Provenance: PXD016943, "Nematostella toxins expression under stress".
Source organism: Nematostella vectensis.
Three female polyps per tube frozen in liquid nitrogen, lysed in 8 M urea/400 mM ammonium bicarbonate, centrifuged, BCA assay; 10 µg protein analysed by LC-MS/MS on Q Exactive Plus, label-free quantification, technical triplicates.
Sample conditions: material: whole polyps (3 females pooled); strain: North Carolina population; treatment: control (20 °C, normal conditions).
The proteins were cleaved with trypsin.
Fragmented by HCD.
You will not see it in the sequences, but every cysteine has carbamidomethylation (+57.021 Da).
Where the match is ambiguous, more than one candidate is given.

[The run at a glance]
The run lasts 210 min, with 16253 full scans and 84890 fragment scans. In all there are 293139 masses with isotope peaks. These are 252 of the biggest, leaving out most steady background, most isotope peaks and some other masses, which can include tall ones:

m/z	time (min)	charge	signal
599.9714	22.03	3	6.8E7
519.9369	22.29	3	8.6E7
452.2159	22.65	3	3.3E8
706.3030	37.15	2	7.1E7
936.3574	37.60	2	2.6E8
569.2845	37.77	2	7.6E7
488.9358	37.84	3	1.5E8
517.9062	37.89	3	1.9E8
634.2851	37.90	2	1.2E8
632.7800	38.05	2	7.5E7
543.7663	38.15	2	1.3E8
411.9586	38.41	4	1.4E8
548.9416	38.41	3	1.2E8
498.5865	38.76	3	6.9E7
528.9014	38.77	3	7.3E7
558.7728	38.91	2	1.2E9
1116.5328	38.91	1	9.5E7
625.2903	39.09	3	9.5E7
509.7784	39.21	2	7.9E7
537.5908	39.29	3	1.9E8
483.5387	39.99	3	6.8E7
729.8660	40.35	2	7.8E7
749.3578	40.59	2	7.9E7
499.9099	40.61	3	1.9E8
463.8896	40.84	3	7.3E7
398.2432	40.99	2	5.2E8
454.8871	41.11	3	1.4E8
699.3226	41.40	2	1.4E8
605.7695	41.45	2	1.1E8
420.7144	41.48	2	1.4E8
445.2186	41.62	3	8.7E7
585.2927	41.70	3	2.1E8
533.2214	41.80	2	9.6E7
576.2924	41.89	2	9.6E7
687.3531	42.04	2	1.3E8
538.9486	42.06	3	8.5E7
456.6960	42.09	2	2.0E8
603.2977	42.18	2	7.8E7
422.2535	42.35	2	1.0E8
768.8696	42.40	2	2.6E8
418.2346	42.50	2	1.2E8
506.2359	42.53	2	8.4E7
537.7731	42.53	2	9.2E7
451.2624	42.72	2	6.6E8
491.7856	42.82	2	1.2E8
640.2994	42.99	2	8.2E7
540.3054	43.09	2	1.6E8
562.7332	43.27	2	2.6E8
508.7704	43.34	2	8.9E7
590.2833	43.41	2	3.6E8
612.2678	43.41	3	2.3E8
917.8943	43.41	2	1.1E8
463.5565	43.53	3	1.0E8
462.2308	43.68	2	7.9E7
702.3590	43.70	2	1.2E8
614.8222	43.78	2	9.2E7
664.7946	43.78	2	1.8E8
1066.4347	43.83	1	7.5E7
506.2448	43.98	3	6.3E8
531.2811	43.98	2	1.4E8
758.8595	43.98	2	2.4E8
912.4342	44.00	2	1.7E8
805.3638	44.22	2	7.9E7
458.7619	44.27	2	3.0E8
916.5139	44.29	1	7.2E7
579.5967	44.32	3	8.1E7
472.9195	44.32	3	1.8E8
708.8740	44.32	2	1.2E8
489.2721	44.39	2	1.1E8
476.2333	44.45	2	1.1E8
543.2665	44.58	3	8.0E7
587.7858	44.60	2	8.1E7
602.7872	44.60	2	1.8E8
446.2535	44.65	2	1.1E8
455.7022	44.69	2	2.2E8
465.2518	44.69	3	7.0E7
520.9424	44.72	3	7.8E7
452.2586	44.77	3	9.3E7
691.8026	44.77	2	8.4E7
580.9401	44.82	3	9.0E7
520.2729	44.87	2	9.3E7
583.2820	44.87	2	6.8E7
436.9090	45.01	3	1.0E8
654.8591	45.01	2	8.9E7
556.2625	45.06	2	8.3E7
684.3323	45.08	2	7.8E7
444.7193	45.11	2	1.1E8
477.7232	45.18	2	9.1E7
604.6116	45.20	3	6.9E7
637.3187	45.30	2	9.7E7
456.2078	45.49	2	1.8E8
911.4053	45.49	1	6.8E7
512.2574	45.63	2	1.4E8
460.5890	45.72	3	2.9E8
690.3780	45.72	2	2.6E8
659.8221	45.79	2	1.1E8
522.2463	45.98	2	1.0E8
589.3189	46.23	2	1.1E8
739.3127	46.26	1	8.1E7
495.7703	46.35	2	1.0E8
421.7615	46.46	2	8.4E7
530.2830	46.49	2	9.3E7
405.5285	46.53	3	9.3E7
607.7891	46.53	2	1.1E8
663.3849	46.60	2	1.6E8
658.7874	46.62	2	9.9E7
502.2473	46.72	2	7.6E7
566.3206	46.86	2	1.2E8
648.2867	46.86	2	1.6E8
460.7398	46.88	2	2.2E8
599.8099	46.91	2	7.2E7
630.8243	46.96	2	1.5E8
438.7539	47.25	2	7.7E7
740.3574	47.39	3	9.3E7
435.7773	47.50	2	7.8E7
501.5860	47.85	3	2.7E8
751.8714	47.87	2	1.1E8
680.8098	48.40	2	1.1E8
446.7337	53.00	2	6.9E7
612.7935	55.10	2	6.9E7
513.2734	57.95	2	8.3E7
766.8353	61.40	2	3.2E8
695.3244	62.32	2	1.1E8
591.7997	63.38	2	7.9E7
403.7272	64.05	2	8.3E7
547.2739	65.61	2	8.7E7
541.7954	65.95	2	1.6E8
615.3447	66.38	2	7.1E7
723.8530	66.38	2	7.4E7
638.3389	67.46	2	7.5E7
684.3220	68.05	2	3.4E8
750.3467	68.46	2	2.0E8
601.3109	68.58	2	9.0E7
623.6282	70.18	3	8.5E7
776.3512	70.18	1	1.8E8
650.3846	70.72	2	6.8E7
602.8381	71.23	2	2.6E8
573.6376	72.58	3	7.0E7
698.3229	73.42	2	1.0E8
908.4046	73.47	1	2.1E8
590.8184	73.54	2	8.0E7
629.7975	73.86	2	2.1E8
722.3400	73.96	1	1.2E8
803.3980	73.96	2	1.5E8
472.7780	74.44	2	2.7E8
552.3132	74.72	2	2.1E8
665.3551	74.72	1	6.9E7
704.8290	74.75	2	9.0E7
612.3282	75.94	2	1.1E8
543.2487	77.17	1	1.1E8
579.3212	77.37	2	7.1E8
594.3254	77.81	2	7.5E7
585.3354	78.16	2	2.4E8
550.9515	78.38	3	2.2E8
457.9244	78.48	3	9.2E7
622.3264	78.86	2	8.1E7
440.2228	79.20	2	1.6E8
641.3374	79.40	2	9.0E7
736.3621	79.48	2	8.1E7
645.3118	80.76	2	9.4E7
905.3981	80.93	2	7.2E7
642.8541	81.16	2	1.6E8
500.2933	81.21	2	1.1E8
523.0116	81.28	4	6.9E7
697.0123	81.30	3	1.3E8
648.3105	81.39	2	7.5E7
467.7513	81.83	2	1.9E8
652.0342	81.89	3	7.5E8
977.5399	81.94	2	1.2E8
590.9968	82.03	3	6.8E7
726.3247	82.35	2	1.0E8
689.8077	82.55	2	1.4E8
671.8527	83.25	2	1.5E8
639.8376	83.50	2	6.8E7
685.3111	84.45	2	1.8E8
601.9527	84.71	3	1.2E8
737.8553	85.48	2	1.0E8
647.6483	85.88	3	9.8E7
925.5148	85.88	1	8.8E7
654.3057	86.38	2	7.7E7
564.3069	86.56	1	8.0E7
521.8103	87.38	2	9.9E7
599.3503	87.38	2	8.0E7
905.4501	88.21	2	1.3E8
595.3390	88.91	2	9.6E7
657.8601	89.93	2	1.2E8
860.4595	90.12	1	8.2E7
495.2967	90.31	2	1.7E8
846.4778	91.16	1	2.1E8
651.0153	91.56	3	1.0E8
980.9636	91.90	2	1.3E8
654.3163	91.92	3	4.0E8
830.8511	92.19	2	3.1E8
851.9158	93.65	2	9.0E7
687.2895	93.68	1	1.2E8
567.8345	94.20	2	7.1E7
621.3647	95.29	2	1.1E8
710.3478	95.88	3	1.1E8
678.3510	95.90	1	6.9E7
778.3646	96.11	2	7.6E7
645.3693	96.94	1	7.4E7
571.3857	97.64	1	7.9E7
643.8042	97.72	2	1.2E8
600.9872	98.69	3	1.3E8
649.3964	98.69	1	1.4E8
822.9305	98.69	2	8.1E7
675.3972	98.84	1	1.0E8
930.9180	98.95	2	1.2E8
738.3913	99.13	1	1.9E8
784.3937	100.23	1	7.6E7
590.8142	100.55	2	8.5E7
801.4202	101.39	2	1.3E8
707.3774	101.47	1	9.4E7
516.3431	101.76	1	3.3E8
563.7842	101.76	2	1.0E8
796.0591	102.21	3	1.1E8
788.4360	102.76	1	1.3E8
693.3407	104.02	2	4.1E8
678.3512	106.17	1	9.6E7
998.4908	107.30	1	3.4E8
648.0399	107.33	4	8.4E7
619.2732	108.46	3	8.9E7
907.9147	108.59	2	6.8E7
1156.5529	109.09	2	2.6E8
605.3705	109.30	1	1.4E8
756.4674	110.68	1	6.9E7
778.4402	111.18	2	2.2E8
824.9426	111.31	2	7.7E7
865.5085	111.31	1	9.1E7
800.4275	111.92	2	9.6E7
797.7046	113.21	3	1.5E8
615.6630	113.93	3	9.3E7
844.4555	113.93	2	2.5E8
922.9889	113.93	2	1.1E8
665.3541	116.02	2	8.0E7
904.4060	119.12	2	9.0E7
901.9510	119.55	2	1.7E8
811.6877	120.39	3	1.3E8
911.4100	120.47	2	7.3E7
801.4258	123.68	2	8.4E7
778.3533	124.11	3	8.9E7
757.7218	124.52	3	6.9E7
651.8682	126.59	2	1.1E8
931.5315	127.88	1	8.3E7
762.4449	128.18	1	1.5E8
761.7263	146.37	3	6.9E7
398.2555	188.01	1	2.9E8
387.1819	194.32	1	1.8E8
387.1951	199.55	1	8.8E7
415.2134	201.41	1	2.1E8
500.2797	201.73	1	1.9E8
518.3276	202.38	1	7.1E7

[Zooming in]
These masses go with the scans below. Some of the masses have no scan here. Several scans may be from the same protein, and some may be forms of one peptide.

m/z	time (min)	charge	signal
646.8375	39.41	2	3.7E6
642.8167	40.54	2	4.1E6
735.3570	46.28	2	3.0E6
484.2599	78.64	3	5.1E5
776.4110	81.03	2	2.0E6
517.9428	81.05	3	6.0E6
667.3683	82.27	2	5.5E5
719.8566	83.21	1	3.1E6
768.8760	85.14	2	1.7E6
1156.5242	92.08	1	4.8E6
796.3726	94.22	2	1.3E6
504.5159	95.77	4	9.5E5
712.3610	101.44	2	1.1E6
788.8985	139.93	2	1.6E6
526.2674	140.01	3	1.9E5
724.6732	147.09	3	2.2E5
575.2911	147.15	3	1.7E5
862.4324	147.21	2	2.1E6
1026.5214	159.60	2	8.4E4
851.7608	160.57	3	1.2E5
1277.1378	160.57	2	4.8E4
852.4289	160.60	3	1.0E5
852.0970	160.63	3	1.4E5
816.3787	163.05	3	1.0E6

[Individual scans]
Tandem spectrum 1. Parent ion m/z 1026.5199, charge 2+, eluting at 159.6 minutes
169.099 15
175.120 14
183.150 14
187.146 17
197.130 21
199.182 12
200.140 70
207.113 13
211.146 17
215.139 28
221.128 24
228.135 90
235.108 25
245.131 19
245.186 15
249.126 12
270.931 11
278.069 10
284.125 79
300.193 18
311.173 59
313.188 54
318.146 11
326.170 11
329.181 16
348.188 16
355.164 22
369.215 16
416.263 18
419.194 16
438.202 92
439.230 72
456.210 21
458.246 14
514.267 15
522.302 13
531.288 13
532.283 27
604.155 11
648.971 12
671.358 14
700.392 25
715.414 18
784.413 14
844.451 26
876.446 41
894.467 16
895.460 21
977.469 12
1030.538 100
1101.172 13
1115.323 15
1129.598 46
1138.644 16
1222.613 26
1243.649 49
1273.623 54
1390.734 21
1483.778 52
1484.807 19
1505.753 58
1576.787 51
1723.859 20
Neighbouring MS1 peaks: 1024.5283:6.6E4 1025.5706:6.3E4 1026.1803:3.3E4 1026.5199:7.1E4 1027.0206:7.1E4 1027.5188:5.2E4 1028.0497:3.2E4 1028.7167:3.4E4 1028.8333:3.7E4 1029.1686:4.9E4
Fragment matches: 175.120 (y1), 416.263 (y3), 531.288 (y4), 715.414 (y6), 844.451 (y7), 1030.538 (y8), 1129.598 (y9), 1243.649 (y10), 1390.734 (y11), 1505.753 (y12), 1576.787 (y13), 1723.859 (y14), 228.135 (b2), 329.181 (b3), 514.267 (y4-NH3), 311.173 (b3-H2O), 458.246 (b4-H2O), 200.140 (a2)
Possible peptides:
- NLTFADFNVWEALDQLR (confident)

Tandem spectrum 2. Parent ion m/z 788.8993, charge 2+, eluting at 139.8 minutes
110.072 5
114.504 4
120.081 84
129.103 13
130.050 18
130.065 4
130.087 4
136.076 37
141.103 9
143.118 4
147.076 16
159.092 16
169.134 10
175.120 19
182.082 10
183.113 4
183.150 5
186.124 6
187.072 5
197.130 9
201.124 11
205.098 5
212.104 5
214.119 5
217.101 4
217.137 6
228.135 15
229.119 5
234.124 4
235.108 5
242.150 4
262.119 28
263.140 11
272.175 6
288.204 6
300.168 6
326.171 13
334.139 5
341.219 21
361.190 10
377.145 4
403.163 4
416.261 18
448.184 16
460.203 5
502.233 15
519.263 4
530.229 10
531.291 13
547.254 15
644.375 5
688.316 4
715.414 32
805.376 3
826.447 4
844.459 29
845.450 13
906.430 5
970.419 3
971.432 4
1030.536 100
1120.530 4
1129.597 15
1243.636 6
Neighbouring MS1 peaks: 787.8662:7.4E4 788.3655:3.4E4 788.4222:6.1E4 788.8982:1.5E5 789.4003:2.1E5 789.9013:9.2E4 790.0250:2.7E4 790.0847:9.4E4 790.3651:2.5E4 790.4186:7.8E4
Against scan 1, this peptide measures about 475.24 Da lighter. Recurring here: that scan's y1, y3, y4, y6, y7, y8, y9 and y10.
Fragment matches: 175.120 (y1), 288.204 (y2), 416.261 (y3), 531.291 (y4), 644.375 (y5), 715.414 (y6), 844.459 (y7), 1030.536 (y8), 1129.597 (y9), 1243.636 (y10), 187.072 (b2), 334.139 (b3), 448.184 (b4), 547.254 (b5), 826.447 (y7-H2O), 530.229 (b5-NH3), 186.124 (NV-CO internal), 201.124 (LD-CO internal), 214.119 (NV internal), 229.119 (LD internal), 234.124 (FN-CO internal), 242.150 (QL internal), 262.119 (FN internal), 361.190 (FNV internal), 377.145 (DFN internal), 120.081 (Imm-F), 159.092 (Imm-W)
Possible peptides:
- ADFNVWEALDQLR (confident)

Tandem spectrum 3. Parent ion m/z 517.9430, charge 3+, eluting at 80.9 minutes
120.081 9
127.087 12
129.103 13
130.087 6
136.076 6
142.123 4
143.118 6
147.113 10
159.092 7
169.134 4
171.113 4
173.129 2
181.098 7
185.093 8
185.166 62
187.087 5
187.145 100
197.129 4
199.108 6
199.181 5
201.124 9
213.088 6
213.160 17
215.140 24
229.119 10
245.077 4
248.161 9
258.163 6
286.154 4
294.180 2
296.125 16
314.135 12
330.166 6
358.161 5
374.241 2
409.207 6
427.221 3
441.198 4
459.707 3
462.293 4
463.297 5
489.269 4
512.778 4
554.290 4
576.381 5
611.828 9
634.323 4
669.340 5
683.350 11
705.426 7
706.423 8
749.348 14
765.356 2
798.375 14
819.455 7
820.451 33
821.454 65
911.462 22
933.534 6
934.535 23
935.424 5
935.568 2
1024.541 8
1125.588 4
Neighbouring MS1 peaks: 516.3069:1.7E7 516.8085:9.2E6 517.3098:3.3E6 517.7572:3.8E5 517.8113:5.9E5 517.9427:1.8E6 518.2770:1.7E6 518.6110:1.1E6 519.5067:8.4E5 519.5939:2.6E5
Fragment matches: 147.113 (y1), 374.241 (y3), 489.269 (y4), 683.350 (y6), 798.375 (y7), 911.462 (y8), 1024.541 (y9), 512.778 (y9++), 1125.588 (y10), 611.828 (y11++), 669.340 (y12++), 215.140 (b2), 330.166 (b3), 427.221 (b4), 129.103 (y1-H2O), 130.087 (y1-NH3), 554.290 (y10-H2O++), 197.129 (b2-H2O), 409.207 (b4-H2O), 187.145 (a2), 296.125 (DPT-H2O internal), 314.135 (DPT internal)
Possible peptides:
- TLDPTILDGHDNLK (confident)

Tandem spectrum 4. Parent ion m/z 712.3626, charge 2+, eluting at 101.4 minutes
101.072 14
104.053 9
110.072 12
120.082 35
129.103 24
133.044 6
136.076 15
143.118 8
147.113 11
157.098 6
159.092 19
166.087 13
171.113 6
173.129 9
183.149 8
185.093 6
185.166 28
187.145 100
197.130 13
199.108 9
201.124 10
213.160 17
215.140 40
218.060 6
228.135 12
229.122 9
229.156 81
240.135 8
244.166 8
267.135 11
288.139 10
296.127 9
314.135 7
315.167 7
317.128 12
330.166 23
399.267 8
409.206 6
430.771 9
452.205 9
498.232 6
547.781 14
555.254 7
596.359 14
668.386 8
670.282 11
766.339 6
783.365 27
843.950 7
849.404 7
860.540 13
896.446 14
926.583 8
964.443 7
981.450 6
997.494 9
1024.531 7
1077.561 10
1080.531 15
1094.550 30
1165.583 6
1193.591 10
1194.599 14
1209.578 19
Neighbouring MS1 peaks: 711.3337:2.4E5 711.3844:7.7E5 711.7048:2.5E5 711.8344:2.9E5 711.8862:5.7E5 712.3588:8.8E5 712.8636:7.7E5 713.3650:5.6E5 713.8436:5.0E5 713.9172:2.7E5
Compared with scan 3, the neutral mass is about 128.10 Da lighter. Recurring here: that scan's b2 and b3. Moved by the same mass: scan 3's y6 to 555.254 (y5 here), y7 to 670.282 (y6 here), y8 to 783.365 (y7 here), y9 to 896.446 (y8 here), y10 to 997.494 (y9 here).
Fragment matches: 498.232 (y4), 555.254 (y5), 670.282 (y6), 783.365 (y7), 896.446 (y8), 997.494 (y9), 1094.550 (y10), 547.781 (y10++), 1209.578 (y11), 215.140 (b2), 330.166 (b3), 228.135 (y2-H2O), 229.122 (y2-NH3), 766.339 (y7-NH3), 197.130 (b2-H2O), 409.206 (b4-H2O), 187.145 (a2), 296.127 (DPT-H2O internal), 314.135 (DPT internal), 110.072 (Imm-H)
Possible peptides:
- TLDPTILDGHDNL (confident)

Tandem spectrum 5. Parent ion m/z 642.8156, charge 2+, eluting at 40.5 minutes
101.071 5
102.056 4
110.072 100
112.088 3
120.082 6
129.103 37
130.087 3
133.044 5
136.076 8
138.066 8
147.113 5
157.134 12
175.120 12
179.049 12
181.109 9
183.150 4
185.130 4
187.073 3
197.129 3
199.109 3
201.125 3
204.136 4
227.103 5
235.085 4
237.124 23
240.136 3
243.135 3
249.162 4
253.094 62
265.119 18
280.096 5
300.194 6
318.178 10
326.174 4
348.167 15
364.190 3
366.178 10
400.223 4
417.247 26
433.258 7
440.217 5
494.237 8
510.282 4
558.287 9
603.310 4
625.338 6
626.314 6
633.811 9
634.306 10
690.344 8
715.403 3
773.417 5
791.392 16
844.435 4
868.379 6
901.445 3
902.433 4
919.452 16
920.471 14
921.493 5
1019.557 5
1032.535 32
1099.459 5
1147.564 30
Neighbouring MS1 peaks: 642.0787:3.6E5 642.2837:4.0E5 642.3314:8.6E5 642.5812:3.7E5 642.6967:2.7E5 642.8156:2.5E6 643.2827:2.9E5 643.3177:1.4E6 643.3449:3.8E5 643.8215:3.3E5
Fragment matches: 175.120 (y1), 417.247 (y3), 603.310 (y5), 690.344 (y6), 791.392 (y7), 919.452 (y8), 1032.535 (y9), 1147.564 (y10), 253.094 (b2), 366.178 (b3), 494.237 (b4), 868.379 (b8), 400.223 (y3-NH3), 901.445 (y8-H2O), 235.085 (b2-H2O), 348.167 (b3-H2O), 633.811 (precursor-H2O++), 634.306 (precursor-NH3++), 187.073 (AD internal), 243.135 (LE internal), 101.071 (Imm-Q), 102.056 (Imm-E), 110.072 (Imm-H), 112.088 (Imm-R-NH3)
Possible peptides:
- HDLQTSADLER (confident)

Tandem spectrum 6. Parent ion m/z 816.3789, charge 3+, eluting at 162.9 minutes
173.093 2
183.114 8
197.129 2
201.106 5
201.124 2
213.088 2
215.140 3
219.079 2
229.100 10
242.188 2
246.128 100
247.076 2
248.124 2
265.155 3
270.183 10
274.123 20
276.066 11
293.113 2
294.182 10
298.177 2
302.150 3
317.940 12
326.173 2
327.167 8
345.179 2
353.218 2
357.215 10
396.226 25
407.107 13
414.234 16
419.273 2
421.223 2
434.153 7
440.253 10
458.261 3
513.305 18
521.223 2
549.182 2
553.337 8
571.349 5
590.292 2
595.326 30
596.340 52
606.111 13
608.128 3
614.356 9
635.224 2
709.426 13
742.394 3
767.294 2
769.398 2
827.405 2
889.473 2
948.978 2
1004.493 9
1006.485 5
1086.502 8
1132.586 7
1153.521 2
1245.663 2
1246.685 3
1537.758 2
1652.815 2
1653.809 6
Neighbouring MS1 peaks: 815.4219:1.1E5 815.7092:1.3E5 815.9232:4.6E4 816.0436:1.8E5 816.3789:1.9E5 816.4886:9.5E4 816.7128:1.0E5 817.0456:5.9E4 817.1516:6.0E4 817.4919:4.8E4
Fragment matches: 294.182 (y2), 595.326 (y5), 742.394 (y6), 889.473 (y7), 1004.493 (y8), 1132.586 (y9), 1245.663 (y10), 1537.758 (y12), 769.398 (y12++), 1652.815 (y13), 948.978 (y15++), 1006.485 (y16++), 1086.502 (y17++), 274.123 (b2), 434.153 (b3), 549.182 (b4), 246.128 (a2), 302.150 (FPG internal), 357.215 (IKD internal), 407.107 (CDM internal), 521.223 (IDYE internal), 1653.809 (y13 isotope)
Possible peptides:
- CLCDMIDYEIKDFFPGFFK as its M+2 isotope (confident)

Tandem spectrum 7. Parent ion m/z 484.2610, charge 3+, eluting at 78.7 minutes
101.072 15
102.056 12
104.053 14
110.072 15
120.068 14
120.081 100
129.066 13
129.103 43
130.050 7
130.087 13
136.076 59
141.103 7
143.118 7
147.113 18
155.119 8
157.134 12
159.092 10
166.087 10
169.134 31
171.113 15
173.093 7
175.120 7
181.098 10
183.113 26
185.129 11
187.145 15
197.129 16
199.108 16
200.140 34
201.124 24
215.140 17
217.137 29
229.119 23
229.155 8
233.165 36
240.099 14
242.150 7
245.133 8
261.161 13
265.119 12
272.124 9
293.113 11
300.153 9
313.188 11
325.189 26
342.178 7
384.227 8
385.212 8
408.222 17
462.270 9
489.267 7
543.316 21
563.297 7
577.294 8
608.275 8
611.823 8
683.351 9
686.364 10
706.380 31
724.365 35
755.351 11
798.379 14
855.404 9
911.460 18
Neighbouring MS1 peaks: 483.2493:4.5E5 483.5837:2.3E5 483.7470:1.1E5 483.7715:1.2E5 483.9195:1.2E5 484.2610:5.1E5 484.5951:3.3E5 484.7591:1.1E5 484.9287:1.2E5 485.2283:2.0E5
Compared with scan 3, the neutral mass is about 101.05 Da lighter. Shared peaks include scan 3's y1, y4, y6, y7, y8 and y11++. Moved by the same mass: scan 3's b3 to 229.119 (b2 here).
Fragment matches: 147.113 (y1), 489.267 (y4), 245.133 (y4++), 683.351 (y6), 342.178 (y6++), 798.379 (y7), 911.460 (y8), 563.297 (y10++), 611.823 (y11++), 408.222 (y11+++), 229.119 (b2), 129.103 (y1-H2O), 130.087 (y1-NH3), 201.124 (a2), 110.072 (Imm-H)
Possible peptides:
- LDPTILDGHDNLK (confident)

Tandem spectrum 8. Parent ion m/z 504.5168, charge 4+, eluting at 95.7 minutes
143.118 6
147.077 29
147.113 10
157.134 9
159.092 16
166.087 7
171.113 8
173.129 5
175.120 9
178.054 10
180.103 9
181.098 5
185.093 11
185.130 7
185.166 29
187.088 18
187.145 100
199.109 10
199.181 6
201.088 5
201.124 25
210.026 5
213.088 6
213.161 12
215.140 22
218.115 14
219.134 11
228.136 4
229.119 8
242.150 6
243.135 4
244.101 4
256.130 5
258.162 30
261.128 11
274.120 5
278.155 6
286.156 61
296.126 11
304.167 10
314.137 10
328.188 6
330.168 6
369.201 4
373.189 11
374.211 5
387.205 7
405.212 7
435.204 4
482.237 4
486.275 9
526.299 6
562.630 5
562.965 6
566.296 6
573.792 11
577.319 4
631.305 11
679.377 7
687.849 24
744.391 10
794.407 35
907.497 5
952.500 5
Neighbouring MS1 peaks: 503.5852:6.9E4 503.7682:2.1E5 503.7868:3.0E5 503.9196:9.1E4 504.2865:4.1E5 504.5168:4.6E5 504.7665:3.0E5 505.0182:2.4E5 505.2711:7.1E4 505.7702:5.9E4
Against scan 3, this peptide measures about 463.23 Da heavier. The peaks in common include scan 3's b2, b3 and y1. Moved by the same mass, divided by the ion's charge: scan 3's y4 to 952.500 (y8 here), y9++ to 744.391 (y13++ here).
Fragment matches: 147.113 (y1), 278.155 (y2), 952.500 (y8), 573.792 (y10++), 631.305 (y11++), 687.849 (y12++), 744.391 (y13++), 562.630 (y15+++), 215.140 (b2), 330.168 (b3), 261.128 (y2-NH3), 187.145 (a2), 296.126 (DPT-H2O internal), 314.137 (DPT internal), 562.965 (y15+++ isotope)
Possible peptides:
- TLDPTILDGHDNLKGFMK (confident)

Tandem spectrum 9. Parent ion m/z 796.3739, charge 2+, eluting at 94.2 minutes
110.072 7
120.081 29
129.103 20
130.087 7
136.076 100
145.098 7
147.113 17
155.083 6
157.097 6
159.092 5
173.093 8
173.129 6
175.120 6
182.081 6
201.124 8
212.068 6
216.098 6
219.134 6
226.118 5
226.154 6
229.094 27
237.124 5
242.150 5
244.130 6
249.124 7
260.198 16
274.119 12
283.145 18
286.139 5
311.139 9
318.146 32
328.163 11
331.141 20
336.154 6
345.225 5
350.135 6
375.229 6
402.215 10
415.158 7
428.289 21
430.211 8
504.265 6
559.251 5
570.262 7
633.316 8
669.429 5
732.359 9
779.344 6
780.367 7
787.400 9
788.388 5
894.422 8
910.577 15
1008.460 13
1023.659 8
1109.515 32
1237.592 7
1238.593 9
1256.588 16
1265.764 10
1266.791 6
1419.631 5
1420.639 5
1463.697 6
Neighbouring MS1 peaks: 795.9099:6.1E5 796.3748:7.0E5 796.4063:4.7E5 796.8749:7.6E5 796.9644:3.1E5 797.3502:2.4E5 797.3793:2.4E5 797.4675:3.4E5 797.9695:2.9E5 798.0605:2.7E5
Fragment matches: 147.113 (y1), 260.198 (y2), 375.229 (y3), 504.265 (y4), 633.316 (y5), 780.367 (y6), 894.422 (y7), 1008.460 (y8), 1109.515 (y9), 1256.588 (y10), 1419.631 (y11), 173.093 (b2), 336.154 (b3), 129.103 (y1-H2O), 130.087 (y1-NH3), 1238.593 (y10-H2O), 155.083 (b2-H2O), 318.146 (b3-H2O), 145.098 (a2), 216.098 (TN internal), 229.094 (NN internal), 249.124 (FT internal), 283.145 (YF-CO internal), 311.139 (YF internal), 120.081 (Imm-F), 136.076 (Imm-Y), 1420.639 (y11 isotope)
Possible peptides:
- ATYFTNNFEEDIK (confident)

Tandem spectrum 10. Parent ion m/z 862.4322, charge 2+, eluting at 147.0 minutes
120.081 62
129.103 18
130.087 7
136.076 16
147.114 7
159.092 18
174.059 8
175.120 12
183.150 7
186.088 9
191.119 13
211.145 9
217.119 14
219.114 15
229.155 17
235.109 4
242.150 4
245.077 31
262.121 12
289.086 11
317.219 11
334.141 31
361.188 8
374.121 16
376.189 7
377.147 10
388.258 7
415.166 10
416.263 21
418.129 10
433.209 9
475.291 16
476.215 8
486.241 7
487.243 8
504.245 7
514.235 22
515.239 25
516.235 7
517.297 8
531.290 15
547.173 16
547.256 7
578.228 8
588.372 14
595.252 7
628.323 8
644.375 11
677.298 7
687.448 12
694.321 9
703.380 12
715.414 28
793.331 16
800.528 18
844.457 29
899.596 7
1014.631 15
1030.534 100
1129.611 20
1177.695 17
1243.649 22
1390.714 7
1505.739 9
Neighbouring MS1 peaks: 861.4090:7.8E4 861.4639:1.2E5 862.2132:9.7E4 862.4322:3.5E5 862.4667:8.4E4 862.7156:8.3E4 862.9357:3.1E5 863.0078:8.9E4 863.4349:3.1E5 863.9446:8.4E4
Against scan 2, this peptide measures about 147.07 Da heavier. The peaks in common include scan 2's y3, y4, y5, y6, y7, y8, y9 and y10. Moved by the same mass: scan 2's b2 to 334.141 (b3 here), b4 to 595.252 (b5 here), b5 to 694.321 (b6 here).
Fragment matches: 175.120 (y1), 416.263 (y3), 531.290 (y4), 644.375 (y5), 715.414 (y6), 844.457 (y7), 1030.534 (y8), 1129.611 (y9), 1243.649 (y10), 1390.714 (y11), 1505.739 (y12), 219.114 (b2), 334.141 (b3), 595.252 (b5), 694.321 (b6), 578.228 (b5-NH3), 677.298 (b6-NH3), 191.119 (a2), 242.150 (QL internal), 262.121 (FN internal), 361.188 (FNV internal), 377.147 (DFN internal), 476.215 (DFNV internal), 486.241 (VWEA internal), 120.081 (Imm-F), 159.092 (Imm-W)
Possible peptides:
- FADFNVWEALDQLR (confident)

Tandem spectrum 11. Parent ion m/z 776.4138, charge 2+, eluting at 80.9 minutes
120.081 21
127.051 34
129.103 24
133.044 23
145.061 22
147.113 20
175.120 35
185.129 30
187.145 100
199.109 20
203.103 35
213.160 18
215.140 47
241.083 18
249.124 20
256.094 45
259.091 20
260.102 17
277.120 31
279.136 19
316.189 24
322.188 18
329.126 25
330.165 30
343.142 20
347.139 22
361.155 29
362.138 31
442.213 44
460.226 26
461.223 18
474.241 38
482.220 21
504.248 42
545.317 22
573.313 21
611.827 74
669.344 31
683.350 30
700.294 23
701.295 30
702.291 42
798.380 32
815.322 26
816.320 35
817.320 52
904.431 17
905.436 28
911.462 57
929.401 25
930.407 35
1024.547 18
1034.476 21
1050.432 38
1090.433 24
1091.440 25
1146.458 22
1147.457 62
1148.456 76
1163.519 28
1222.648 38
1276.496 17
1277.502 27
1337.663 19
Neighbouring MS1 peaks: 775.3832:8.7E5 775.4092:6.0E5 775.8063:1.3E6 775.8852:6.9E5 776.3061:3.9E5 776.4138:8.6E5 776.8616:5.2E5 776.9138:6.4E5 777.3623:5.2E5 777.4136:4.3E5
Same neutral mass as scan 3, in a different charge state and at about the same time. Shared peaks include scan 3's b3, y1, y6, y7, y8, y9, y11++ and y12++.
Fragment matches: 147.113 (y1), 683.350 (y6), 798.380 (y7), 911.462 (y8), 1024.547 (y9), 1222.648 (y11), 611.827 (y11++), 669.344 (y12++), 215.140 (b2), 330.165 (b3), 129.103 (y1-H2O), 187.145 (a2)
Possible peptides:
- TLDPTILDGHDNLK (confident)

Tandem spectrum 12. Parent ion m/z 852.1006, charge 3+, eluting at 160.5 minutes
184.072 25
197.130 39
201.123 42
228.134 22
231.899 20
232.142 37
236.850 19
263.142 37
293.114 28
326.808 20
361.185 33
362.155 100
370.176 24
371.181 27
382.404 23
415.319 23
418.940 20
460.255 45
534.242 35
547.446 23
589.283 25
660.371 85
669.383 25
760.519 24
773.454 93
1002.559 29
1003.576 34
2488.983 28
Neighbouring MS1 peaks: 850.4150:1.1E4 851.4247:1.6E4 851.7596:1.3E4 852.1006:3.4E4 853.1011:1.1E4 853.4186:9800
Fragment matches: 232.142 (y2), 361.185 (y3), 460.255 (y4), 660.371 (y6), 773.454 (y7), 1002.559 (y10), 201.123 (b2)
Possible peptides:
- VTDYAEETEITADIGTALSLVEGR as its M+1 isotope (probable)

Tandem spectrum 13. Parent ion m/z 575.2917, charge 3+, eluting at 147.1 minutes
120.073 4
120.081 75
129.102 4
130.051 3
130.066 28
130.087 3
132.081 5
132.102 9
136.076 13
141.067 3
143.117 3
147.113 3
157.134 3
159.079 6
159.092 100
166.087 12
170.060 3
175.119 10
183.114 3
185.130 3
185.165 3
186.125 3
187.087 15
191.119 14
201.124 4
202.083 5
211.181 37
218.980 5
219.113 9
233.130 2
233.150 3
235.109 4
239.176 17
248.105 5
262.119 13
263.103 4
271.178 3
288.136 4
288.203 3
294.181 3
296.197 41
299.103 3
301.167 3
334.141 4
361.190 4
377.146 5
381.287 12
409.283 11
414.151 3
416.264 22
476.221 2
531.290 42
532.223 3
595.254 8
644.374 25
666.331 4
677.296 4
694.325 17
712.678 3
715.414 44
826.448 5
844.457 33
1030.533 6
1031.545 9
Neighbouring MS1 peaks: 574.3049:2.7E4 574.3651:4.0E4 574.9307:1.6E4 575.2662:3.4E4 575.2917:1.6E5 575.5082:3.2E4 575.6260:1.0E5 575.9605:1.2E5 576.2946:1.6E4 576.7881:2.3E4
Same neutral mass as scan 10, at another charge and at about the same time. Shared peaks include scan 10's b6, y1, y3, y4, y5, y6, y7 and y8.
Fragment matches: 175.119 (y1), 288.203 (y2), 416.264 (y3), 531.290 (y4), 644.374 (y5), 715.414 (y6), 844.457 (y7), 1030.533 (y8), 219.113 (b2), 334.141 (b3), 595.254 (b5), 694.325 (b6), 271.178 (y2-NH3), 826.448 (y7-H2O), 677.296 (b6-NH3), 191.119 (a2), 666.331 (a6), 157.134 (AL-CO internal), 185.130 (AL internal), 235.109 (DF-CO internal), 262.119 (FN internal), 263.103 (DF internal), 361.190 (FNV internal), 377.146 (DFN internal), 120.081 (Imm-F), 159.092 (Imm-W)
Possible peptides:
- FADFNVWEALDQLR (confident)

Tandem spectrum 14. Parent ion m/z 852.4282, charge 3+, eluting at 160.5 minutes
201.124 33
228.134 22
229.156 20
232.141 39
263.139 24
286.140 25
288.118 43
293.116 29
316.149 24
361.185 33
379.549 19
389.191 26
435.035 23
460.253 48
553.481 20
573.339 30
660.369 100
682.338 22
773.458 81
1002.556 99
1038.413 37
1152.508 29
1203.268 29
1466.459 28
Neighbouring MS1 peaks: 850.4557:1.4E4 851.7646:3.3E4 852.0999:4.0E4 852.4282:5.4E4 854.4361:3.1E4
Fragment matches: 232.141 (y2), 361.185 (y3), 460.253 (y4), 573.339 (y5), 660.369 (y6), 773.458 (y7), 1002.556 (y10), 201.124 (b2), 316.149 (b3), 1038.413 (b9), 286.140 (DIG internal), 288.118 (TAD internal)
Possible peptides:
- VTDYAEETEITADIGTALSLVEGR as its M+2 isotope (probable)

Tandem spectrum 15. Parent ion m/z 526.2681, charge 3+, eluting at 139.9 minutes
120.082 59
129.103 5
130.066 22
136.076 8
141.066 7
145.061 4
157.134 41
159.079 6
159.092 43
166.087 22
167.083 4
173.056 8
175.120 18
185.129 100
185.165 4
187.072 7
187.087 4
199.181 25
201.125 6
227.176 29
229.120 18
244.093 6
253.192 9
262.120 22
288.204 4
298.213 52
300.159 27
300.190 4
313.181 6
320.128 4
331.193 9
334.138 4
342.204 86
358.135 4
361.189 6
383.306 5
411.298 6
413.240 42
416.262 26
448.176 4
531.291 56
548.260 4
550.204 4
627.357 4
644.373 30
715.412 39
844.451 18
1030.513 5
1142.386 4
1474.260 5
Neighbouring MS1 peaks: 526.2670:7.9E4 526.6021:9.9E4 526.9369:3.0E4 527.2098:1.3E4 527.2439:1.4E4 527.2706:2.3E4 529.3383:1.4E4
The same neutral mass as scan 2, at another charge and at about the same time. The peaks in common include scan 2's b4, y1, y2, y3, y4, y5, y6 and y7.
Fragment matches: 175.120 (y1), 288.204 (y2), 416.262 (y3), 531.291 (y4), 644.373 (y5), 715.412 (y6), 844.451 (y7), 187.072 (b2), 334.138 (b3), 448.176 (b4), 627.357 (y5-NH3), 159.079 (a2), 361.189 (FNV internal), 120.082 (Imm-F), 159.092 (Imm-W)
Possible peptides:
- ADFNVWEALDQLR (confident)

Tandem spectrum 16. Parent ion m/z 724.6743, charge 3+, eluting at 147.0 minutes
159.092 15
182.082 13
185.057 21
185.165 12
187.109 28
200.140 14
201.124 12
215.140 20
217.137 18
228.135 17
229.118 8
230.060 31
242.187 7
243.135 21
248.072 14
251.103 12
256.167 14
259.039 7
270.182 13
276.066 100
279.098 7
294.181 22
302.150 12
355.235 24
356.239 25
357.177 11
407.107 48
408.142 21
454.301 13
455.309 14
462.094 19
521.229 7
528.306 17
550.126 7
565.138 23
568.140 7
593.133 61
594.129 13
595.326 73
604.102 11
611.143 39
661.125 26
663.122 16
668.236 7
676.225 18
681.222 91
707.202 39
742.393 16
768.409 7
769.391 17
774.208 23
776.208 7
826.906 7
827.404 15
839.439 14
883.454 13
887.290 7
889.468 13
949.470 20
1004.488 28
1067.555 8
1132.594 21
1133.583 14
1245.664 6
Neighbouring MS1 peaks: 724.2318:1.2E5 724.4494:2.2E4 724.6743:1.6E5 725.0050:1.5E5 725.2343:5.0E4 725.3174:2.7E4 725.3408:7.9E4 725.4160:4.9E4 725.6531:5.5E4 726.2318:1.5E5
Fragment matches: 294.181 (y2), 595.326 (y5), 742.393 (y6), 889.468 (y7), 1004.488 (y8), 1132.594 (y9), 1245.664 (y10), 769.391 (y12++), 826.906 (y13++), 883.454 (y14++), 276.066 (b2), 407.107 (b3), 248.072 (a2), 302.150 (FPG internal), 408.142 (DYE internal), 521.229 (IDYE internal)
Possible peptides:
- CDMIDYEIKDFFPGFFK (confident)

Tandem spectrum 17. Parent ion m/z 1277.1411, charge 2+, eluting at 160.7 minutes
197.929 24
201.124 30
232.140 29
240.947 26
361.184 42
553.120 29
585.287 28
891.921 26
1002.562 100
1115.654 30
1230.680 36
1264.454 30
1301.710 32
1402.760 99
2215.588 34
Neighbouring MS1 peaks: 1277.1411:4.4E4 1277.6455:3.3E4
Fragment matches: 232.140 (y2), 361.184 (y3), 1002.562 (y10), 1115.654 (y11), 1230.680 (y12), 1301.710 (y13), 1402.760 (y14), 201.124 (b2)
Possible peptides:
- VTDYAEETEITADIGTALSLVEGR (probable)

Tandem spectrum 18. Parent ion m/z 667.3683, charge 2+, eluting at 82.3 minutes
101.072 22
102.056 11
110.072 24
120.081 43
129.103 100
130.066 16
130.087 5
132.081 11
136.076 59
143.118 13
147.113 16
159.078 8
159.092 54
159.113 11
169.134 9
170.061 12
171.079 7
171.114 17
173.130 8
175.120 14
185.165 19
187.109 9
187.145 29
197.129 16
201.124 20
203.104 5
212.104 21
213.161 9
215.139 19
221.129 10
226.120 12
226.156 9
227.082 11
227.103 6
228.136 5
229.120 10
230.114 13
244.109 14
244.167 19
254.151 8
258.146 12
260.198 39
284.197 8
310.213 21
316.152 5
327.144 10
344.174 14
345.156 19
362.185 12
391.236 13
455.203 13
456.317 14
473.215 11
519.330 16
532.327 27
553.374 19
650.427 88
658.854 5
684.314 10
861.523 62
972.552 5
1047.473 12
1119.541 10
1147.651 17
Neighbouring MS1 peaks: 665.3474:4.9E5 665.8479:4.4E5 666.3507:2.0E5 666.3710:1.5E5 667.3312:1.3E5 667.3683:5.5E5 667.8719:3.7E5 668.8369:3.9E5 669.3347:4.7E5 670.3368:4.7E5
Fragment matches: 260.198 (y2), 456.317 (y4), 553.374 (y5), 650.427 (y6), 861.523 (y8), 1147.651 (y11), 244.109 (b2), 345.156 (b3), 473.215 (b4), 684.314 (b6), 972.552 (y9-NH3), 327.144 (b3-H2O), 455.203 (b4-H2O), 658.854 (precursor-NH3++), 391.236 (PPPV internal), 519.330 (PPPVK internal), 101.072 (Imm-Q), 159.092 (Imm-W)
Possible peptides:
- WGTQPNPPPVKL (probable)

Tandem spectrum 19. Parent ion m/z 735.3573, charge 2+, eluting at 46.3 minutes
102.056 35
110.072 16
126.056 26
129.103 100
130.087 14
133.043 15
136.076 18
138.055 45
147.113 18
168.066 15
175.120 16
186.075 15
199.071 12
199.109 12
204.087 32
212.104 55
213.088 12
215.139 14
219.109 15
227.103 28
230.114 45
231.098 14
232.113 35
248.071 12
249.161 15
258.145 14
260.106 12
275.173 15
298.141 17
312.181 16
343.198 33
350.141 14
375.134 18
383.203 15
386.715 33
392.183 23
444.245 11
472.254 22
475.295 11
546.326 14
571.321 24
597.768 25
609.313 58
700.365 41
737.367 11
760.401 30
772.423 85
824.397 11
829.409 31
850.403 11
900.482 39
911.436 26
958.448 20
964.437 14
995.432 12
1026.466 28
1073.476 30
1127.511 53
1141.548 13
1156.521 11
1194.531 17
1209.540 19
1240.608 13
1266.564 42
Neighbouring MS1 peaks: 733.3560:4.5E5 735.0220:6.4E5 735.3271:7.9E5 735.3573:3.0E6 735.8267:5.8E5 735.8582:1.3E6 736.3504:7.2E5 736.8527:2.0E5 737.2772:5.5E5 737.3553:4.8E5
Fragment matches: 147.113 (y1), 964.437 (y9), 850.403 (b8), 1209.540 (b11), 129.103 (y1-H2O), 130.087 (y1-NH3), 227.103 (b2-NH3), 136.076 (Imm-Y)
Possible peptides:
- KDYVTGDAPDFNK (likely)
- KDVYTGDAPDFNK (unlikely)
The peaks leave doubt about the order of one residue pair.

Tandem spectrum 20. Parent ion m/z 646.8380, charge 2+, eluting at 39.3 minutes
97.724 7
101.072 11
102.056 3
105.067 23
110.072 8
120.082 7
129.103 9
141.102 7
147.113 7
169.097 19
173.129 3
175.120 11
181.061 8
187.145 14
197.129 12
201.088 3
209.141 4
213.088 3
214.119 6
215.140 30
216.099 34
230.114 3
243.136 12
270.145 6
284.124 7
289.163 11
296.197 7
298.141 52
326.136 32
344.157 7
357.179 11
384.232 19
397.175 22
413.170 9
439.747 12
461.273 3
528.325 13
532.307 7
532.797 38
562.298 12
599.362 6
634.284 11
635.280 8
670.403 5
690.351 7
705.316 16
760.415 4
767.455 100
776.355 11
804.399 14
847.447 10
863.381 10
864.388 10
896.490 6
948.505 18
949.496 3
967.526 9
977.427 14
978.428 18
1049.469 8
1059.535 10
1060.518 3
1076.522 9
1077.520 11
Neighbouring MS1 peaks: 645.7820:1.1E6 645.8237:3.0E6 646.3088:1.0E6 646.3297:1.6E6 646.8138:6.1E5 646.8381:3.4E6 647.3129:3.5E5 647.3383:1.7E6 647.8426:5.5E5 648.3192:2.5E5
Fragment matches: 175.120 (y1), 528.325 (y4), 599.362 (y5), 670.403 (y6), 767.455 (y7), 384.232 (y7++), 896.490 (y8), 967.526 (y9), 532.797 (y10++), 326.136 (b3), 397.175 (b4), 439.747 (y8-H2O++), 201.088 (a2), 298.141 (a3), 284.124 (DPA internal), 413.170 (DPAE internal), 101.072 (Imm-Q), 102.056 (Imm-E)
Possible peptides:
- (+42.01)-ADPAEPAAPQKR (confident)

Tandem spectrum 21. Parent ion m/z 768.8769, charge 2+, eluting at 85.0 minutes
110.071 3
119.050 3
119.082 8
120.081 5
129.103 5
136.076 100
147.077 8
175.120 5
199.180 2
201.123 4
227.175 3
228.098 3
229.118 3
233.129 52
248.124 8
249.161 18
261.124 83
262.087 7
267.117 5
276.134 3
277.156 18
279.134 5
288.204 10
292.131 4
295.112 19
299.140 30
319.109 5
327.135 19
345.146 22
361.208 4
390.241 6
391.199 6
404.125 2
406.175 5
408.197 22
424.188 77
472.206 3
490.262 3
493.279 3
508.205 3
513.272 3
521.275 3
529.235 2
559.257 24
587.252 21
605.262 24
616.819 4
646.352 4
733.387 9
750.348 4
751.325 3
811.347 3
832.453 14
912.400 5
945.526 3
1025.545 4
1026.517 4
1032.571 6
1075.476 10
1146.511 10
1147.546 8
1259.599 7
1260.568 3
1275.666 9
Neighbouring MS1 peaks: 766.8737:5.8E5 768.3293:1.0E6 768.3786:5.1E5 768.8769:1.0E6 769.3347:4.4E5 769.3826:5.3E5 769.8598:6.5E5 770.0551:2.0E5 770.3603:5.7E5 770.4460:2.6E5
Fragment matches: 175.120 (y1), 912.400 (y7), 1075.476 (y8), 1146.511 (y9), 1259.599 (y10), 277.156 (b2), 390.241 (b3), 529.235 (y8-H2O++), 249.161 (a2), 508.205 (NTEY internal), 136.076 (Imm-Y)
Possible peptides:
- YLLAYTNTEYER as its M+1 isotope (likely)

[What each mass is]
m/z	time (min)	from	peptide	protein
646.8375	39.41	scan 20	(+42.01)-ADPAEPAAPQKR	Nascent polypeptide-associated complex subunit alpha-like UBA domain-containing protein (A7RQK2)
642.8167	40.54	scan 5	HDLQTSADLER	Nascent polypeptide-associated complex subunit alpha-like UBA domain-containing protein (A7RQK2)
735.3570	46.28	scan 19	KDYVTGDAPDFNK (uncertain)	glutathione transferase (A7S182), if the peptide is right
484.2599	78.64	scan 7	LDPTILDGHDNLK	glutathione transferase (A7S182)
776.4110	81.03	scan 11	TLDPTILDGHDNLK	glutathione transferase (A7S182)
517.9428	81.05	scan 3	TLDPTILDGHDNLK	glutathione transferase (A7S182)
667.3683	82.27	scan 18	WGTQPNPPPVKL	glutathione transferase (A7S182)
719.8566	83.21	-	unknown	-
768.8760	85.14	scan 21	YLLAYTNTEYER as its M+1 isotope (uncertain)	glutathione transferase (A7S182), if the peptide is right
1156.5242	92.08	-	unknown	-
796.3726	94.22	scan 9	ATYFTNNFEEDIK	glutathione transferase (A7S182)
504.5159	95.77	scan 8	TLDPTILDGHDNLKGFMK	glutathione transferase (A7S182)
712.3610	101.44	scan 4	TLDPTILDGHDNL	glutathione transferase (A7S182)
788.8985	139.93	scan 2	ADFNVWEALDQLR	glutathione transferase (A7S182)
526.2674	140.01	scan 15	ADFNVWEALDQLR	glutathione transferase (A7S182)
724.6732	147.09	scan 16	CDMIDYEIKDFFPGFFK	glutathione transferase (A7S182)
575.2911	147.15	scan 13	FADFNVWEALDQLR	glutathione transferase (A7S182)
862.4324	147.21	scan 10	FADFNVWEALDQLR	glutathione transferase (A7S182)
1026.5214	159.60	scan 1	NLTFADFNVWEALDQLR	glutathione transferase (A7S182)
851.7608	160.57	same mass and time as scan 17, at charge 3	VTDYAEETEITADIGTALSLVEGR	Nascent polypeptide-associated complex subunit alpha-like UBA domain-containing protein (A7RQK2)
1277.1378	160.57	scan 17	VTDYAEETEITADIGTALSLVEGR	Nascent polypeptide-associated complex subunit alpha-like UBA domain-containing protein (A7RQK2)
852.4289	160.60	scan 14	VTDYAEETEITADIGTALSLVEGR as its M+2 isotope	Nascent polypeptide-associated complex subunit alpha-like UBA domain-containing protein (A7RQK2)
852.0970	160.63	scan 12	VTDYAEETEITADIGTALSLVEGR as its M+1 isotope	Nascent polypeptide-associated complex subunit alpha-like UBA domain-containing protein (A7RQK2)
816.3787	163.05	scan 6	CLCDMIDYEIKDFFPGFFK as its M+2 isotope	glutathione transferase (A7S182)

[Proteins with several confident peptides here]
- Scans 1, 2, 3, 4, 6, 7, 8, 9, 10, 11, 13, 15, 16 and 18: 11 peptides of glutathione transferase (NEMVEDRAFT_v1g226731, A7S182). These scans cover residues 95-126, 153-187 and 216-227 of its 227 residues. Scans 19 and 21 may belong here too.
- Scans 5, 12, 14, 17 and 20: 3 peptides of Nascent polypeptide-associated complex subunit alpha-like UBA domain-containing protein (NEMVEDRAFT_v1g89885, A7RQK2). These scans cover residues 2-48 of its 107 residues.